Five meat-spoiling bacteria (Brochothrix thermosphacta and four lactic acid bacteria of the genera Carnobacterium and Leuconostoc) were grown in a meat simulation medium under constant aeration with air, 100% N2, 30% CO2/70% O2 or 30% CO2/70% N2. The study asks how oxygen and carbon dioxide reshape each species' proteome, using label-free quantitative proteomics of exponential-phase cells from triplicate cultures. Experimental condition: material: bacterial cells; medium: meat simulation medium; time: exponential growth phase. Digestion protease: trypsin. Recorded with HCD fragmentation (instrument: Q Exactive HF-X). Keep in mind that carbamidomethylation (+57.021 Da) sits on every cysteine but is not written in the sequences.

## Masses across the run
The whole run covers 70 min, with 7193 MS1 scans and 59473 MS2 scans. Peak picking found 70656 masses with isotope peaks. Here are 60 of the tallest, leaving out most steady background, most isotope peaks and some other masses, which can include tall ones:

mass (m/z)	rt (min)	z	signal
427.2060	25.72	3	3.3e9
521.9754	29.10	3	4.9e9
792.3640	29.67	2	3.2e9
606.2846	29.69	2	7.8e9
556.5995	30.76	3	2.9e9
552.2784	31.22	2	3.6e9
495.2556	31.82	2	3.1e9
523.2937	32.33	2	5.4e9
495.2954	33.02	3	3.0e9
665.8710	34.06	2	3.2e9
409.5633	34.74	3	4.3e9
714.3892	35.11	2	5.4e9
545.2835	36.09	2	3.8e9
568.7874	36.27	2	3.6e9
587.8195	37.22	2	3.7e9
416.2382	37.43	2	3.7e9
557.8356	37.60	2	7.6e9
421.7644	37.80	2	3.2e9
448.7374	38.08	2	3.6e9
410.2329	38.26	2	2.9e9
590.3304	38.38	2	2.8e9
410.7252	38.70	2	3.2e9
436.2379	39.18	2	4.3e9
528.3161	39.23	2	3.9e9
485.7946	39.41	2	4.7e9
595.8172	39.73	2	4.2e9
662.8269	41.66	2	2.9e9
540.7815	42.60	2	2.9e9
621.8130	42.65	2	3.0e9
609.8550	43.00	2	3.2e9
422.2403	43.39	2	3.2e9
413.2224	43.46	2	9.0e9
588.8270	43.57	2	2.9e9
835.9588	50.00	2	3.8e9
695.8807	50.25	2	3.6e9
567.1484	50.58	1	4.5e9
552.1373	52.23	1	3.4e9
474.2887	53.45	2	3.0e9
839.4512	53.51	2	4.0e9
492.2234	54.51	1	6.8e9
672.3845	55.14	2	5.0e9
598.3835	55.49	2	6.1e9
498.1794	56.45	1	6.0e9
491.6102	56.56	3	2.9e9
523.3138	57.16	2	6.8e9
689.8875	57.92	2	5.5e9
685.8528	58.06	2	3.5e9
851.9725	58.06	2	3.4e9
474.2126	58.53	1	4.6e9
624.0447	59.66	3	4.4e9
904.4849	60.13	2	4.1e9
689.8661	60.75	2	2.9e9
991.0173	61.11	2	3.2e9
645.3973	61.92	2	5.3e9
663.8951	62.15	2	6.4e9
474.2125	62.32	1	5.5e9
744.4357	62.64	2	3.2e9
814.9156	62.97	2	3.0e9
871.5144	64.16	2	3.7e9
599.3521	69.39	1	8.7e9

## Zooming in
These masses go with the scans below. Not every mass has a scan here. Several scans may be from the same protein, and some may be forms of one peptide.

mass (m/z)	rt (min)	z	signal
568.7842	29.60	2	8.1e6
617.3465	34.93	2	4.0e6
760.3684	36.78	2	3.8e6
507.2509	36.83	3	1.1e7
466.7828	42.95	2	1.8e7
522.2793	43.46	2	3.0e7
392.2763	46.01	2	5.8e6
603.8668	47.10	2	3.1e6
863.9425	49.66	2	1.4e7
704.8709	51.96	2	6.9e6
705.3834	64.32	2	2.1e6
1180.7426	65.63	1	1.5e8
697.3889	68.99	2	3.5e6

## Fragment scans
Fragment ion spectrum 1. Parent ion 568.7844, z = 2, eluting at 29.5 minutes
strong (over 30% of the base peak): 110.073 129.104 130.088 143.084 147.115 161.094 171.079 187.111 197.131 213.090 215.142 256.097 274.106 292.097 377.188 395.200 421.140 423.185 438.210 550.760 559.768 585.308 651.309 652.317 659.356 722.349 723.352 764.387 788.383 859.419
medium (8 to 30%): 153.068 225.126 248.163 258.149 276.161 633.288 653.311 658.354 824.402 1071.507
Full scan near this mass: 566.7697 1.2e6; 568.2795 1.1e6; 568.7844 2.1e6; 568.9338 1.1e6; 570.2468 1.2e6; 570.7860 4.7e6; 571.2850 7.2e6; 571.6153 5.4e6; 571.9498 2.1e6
Peptide: GTDVSSLSENK, 90%
Peak identities: 130.09 y1-NH3; 147.12 y1; 256.10 b3-H2O; 274.11 b3; 559.77 precursor-H2O++; 764.39 y7

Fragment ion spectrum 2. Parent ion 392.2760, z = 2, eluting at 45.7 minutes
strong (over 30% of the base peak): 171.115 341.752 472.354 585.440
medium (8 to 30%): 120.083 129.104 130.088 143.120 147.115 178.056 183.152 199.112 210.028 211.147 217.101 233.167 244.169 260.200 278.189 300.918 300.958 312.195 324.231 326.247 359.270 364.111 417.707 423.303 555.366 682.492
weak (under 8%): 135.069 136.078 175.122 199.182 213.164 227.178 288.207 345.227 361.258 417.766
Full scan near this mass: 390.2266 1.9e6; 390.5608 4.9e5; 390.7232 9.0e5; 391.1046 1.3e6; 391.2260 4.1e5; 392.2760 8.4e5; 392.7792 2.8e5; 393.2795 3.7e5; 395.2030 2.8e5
Peptide: TPLIVLK, 99%
Peak identities: 129.10 y1-H2O; 130.09 y1-NH3; 147.12 y1; 171.12 a2; 183.15 int(PL-CO); 199.11 b2; 199.18 int(LI-CO); 211.15 int(PL); 213.16 int(IV); 227.18 int(LI); 260.20 y2; 312.20 b3; 324.23 int(PLI); 326.25 int(LIV); 341.75 y6++; 359.27 y3; 423.30 int(PLIV); 472.35 y4; 585.44 y5; 682.49 y6

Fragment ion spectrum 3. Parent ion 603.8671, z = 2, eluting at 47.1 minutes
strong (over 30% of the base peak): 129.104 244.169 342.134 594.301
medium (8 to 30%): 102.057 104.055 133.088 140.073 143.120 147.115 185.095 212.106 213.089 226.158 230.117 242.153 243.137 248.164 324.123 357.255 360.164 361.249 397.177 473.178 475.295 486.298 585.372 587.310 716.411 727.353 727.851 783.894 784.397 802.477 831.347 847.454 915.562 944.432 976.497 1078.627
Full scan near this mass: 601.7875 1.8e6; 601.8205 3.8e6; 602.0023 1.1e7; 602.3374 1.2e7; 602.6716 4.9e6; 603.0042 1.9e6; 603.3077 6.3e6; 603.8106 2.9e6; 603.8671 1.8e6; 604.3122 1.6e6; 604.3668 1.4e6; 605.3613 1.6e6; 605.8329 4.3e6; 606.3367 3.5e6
Peptide: KYLDLVGLGTK, 90%
Peak identities: 129.10 y1-H2O; 147.12 y1; 248.16 y2; 475.30 y5; 802.48 y8; 915.56 y9; 1078.63 y10

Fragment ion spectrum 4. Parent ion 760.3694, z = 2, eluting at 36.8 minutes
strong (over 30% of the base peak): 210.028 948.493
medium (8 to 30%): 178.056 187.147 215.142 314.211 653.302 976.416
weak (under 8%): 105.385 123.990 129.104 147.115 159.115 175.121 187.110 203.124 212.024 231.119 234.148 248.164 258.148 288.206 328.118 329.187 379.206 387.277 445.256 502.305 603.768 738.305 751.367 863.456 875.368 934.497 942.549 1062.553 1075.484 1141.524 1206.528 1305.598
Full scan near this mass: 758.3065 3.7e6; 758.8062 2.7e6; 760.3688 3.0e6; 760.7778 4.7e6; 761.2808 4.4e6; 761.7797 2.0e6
Peptide: TIVMVTHDEDMTK, 99%
Peak identities: 129.10 y1-H2O; 147.12 y1; 187.15 a2; 215.14 b2; 248.16 y2; 314.21 b3; 379.21 y3; 445.26 b4; 603.77 y10++; 653.30 y11++; 738.31 y6; 751.37 precursor-H2O++; 875.37 y7; 976.42 y8; 1075.48 y9; 1141.52 b10; 1206.53 y10; 1305.60 y11

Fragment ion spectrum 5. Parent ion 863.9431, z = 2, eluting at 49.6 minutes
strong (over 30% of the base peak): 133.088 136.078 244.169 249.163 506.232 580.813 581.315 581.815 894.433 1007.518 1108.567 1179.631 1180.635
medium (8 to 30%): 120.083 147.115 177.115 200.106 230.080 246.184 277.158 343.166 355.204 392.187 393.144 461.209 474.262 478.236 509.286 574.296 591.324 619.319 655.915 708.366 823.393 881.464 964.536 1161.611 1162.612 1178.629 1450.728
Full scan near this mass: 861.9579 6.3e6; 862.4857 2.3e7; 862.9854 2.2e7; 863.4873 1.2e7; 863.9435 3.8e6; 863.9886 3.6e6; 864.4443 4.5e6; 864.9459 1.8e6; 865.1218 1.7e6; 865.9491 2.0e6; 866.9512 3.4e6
Peptide: IYDNITIADYATEPK, 99%
Peak identities: 136.08 Imm-Y; 147.12 y1; 230.08 int(DN); 244.17 y2; 249.16 a2; 277.16 b2; 343.17 int(DNI); 355.20 y3-H2O; 392.19 b3; 393.14 int(YDN); 474.26 y4; 478.24 a4; 506.23 b4; 591.32 a5; 619.32 b5; 708.37 y6; 823.39 y7; 894.43 y8; 1007.52 y9; 1108.57 y10; 1450.73 y13

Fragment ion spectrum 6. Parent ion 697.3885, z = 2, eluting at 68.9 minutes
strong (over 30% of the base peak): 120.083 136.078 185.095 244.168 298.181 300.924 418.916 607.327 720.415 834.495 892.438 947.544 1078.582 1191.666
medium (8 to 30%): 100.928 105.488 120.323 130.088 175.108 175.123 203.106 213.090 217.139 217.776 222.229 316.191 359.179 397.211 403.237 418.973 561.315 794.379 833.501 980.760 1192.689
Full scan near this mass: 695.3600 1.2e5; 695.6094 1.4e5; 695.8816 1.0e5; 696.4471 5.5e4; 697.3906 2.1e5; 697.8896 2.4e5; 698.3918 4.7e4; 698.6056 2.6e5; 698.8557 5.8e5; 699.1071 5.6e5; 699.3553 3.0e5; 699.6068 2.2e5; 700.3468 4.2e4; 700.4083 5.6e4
Peptide: TTLMNIIGFLDR, 99%
Peak identities: 120.08 Imm-F; 175.11 a2; 175.12 y1; 185.10 b2-H2O; 203.11 b2; 298.18 b3-H2O; 316.19 b3; 359.18 int(LMN); 403.24 y3; 607.33 y5; 720.42 y6; 833.50 y7; 947.54 y8; 1078.58 y9; 1191.67 y10

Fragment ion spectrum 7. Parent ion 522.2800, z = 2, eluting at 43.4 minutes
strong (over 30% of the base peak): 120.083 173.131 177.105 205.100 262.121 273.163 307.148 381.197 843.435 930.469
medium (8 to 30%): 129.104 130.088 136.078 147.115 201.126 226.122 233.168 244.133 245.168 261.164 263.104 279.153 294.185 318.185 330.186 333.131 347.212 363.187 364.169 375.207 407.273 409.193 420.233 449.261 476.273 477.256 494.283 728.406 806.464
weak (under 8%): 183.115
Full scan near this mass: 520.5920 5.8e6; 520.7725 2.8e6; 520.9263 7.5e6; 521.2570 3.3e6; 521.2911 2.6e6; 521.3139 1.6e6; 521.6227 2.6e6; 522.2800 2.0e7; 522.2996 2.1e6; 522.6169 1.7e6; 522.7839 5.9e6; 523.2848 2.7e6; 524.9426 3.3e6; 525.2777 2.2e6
Peptide: ISDGTYLFK, 99%
Peak identities: 120.08 Imm-F; 129.10 y1-H2O; 130.09 y1-NH3; 136.08 Imm-Y; 147.12 y1; 173.13 a2; 183.12 b2-H2O; 201.13 b2; 294.19 y2; 407.27 y3; 728.41 y6; 843.44 y7; 930.47 y8

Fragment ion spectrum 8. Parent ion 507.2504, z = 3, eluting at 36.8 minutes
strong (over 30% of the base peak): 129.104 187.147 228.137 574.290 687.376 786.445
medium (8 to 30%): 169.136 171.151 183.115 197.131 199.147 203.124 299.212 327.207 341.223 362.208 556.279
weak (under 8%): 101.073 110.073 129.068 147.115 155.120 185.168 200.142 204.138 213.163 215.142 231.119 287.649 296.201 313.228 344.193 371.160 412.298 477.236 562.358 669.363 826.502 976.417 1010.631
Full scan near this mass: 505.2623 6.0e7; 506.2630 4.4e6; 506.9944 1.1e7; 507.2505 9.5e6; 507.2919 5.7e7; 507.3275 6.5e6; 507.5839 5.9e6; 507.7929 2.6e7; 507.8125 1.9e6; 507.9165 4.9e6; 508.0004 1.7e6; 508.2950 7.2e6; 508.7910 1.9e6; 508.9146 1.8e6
Same neutral mass as scan 4, at another charge and at about the same time. Shared peaks include scan 4's b2, y1 and y8.
Peptide: TIVMVTHDEDMTK, 90%
Peak identities: 110.07 Imm-H; 147.12 y1; 187.15 a2; 197.13 b2-H2O; 215.14 b2; 296.20 b3-H2O; 976.42 y8

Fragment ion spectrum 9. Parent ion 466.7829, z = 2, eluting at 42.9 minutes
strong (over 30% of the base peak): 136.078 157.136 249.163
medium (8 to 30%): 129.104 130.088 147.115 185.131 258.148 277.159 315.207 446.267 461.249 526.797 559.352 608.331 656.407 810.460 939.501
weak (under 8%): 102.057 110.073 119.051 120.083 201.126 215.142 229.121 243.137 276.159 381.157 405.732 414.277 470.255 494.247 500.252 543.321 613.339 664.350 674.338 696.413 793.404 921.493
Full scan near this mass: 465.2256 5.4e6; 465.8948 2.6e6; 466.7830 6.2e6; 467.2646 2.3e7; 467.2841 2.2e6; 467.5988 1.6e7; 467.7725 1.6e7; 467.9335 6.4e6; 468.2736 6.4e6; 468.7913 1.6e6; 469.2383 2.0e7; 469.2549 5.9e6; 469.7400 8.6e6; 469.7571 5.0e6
Peptide: YLIEVPAK, 99%
Peak identities: 102.06 Imm-E; 129.10 y1-H2O; 130.09 y1-NH3; 136.08 Imm-Y; 147.12 y1; 201.13 y2-NH3; 215.14 int(IE-CO); 229.12 int(EV); 243.14 int(IE); 249.16 a2; 277.16 b2; 315.21 y3; 414.28 y4; 543.32 y5; 656.41 y6
Probable second peptide in the scan: ALYIENHLGIEK/3 at m/z 467.26, with 185.13 b2; 276.16 y2; 446.27 y4; 559.35 y5; 696.41 y6; 810.46 y7; 939.50 y8

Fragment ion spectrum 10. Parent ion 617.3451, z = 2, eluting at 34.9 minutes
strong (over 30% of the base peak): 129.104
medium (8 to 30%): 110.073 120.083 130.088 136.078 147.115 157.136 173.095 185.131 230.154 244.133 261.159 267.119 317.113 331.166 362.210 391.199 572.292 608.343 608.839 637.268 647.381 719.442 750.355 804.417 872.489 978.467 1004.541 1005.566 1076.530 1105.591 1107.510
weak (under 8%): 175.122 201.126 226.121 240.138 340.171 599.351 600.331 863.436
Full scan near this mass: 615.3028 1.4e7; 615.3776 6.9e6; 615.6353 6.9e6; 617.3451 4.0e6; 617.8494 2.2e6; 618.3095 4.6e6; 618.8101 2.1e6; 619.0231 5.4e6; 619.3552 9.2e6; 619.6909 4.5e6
Peptide: KTDELTALTNK, 99%
Peak identities: 129.10 y1-H2O; 130.09 y1-NH3; 147.12 y1; 230.15 b2; 244.13 y2-NH3; 261.16 y2; 362.21 y3; 608.34 precursor-H2O++; 608.84 precursor-NH3++; 647.38 y6; 872.49 b8; 1004.54 y9; 1105.59 y10
Probable second peptide in the scan: KEDLLMDSER/2 at m/z 618.31, with 175.12 y1; 391.20 y3; 599.35 b5; 637.27 y5; 750.36 y6; 978.47 y8; 1107.51 y9

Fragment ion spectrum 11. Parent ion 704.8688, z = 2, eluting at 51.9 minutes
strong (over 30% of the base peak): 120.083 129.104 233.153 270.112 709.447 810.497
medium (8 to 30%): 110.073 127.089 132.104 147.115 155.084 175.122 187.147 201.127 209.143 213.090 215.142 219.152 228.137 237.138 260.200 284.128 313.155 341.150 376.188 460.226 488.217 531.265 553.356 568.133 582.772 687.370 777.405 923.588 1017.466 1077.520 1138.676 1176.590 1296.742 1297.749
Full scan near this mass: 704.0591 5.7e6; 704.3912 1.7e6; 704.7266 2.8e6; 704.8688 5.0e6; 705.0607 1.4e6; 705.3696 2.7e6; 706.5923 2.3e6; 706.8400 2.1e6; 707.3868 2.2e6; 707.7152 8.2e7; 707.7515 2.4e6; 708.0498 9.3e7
Peptide: MKDGVFVENGVTL, 90%
Peak identities: 120.08 Imm-F; 132.10 y1; 215.14 y2-H2O; 233.15 y2; 531.27 b5; 777.41 b7; 1077.52 b10; 1176.59 b11
Probable second peptide in the scan: GPDAFVAGVGTGGTLTGVGHVLK/3 at m/z 704.06, with 147.12 y1; 155.08 b2; 260.20 y2; 270.11 b3; 341.15 b4; 488.22 b5; 553.36 y5; 709.45 y7; 810.50 y8; 1138.68 y12; 1296.74 y14

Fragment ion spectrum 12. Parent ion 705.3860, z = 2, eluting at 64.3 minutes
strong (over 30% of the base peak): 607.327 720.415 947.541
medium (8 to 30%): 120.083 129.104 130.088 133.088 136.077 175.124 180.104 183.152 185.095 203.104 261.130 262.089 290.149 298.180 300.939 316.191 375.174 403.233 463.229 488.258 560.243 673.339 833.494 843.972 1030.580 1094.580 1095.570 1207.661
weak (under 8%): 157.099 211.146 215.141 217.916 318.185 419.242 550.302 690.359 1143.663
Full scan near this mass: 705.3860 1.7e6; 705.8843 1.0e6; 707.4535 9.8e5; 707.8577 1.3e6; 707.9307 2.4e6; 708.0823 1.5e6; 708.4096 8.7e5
Compared with scan 6, the neutral mass is about 15.99 Da heavier. The peaks in common include that scan's b2, b3, y1, y3, y5, y6, y7 and y8. Shifted by that mass: that scan's y9 to 1094.58, y10 to 1207.66.
Peptide: TTLM(ox)NIIGFLDR, 99%
Peak identities: 120.08 Imm-F; 175.12 y1; 185.10 b2-H2O; 203.10 b2; 215.14 int(TL); 261.13 int(LM(ox)); 262.09 int(M(ox)N); 290.15 y2; 298.18 b3-H2O; 316.19 b3; 318.19 int(IGF); 375.17 int(LM(ox)N); 403.23 y3; 463.23 b4; 488.26 int(LM(ox)NI); 550.30 y4; 560.24 b5-NH3; 607.33 y5; 673.34 b6-NH3; 690.36 b6; 720.42 y6; 833.49 y7; 947.54 y8; 1030.58 y9-CH4SO; 1094.58 y9; 1143.66 y10-CH4SO; 1207.66 y10

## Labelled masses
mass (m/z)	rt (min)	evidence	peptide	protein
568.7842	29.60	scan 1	GTDVSSLSENK	ABC transporter ATP-binding protein (A0AAW8R8Y4)
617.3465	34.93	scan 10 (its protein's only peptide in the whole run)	KTDELTALTNK	Uncharacterized protein (A0A7Z8D0J4) (rests on one peptide)
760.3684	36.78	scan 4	TIVMVTHDEDMTK	ABC transporter ATP-binding protein (A0AAW8R8Y4)
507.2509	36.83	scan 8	TIVMVTHDEDMTK	ABC transporter ATP-binding protein (A0AAW8R8Y4)
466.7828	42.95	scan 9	YLIEVPAK	deoA
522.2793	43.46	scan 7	ISDGTYLFK	ABC transporter ATP-binding protein (A0AAW8R8Y4)
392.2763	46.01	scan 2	TPLIVLK	ABC transporter ATP-binding protein (A0AAW8R8Y4)
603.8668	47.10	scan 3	KYLDLVGLGTK	ABC transporter ATP-binding protein (A0AAW8R8Y4)
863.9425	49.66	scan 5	IYDNITIADYATEPK	deoA
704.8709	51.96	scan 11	MKDGVFVENGVTL	ABC transporter ATP-binding protein (A0AAW8R8Y4)
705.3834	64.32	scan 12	TTLM(ox)NIIGFLDR	ABC transporter ATP-binding protein (A0AAW8R8Y4)
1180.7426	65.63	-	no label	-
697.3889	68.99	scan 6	TTLMNIIGFLDR	ABC transporter ATP-binding protein (A0AAW8R8Y4)

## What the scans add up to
- Scans 1, 2, 3, 4, 6, 7, 8, 11 and 12: 7 peptides of ABC transporter ATP-binding protein (MX635_06900, A0AAW8R8Y4). These scans cover residues 9-15, 55-86, 135-145, 204-216 and 224-236 of its 236 residues.
- Scans 5 and 9: 2 peptides of Pyrimidine-nucleoside phosphorylase (deoA, A0A2R8A4U9). These scans cover residues 334-341 and 411-425 of its 433 residues.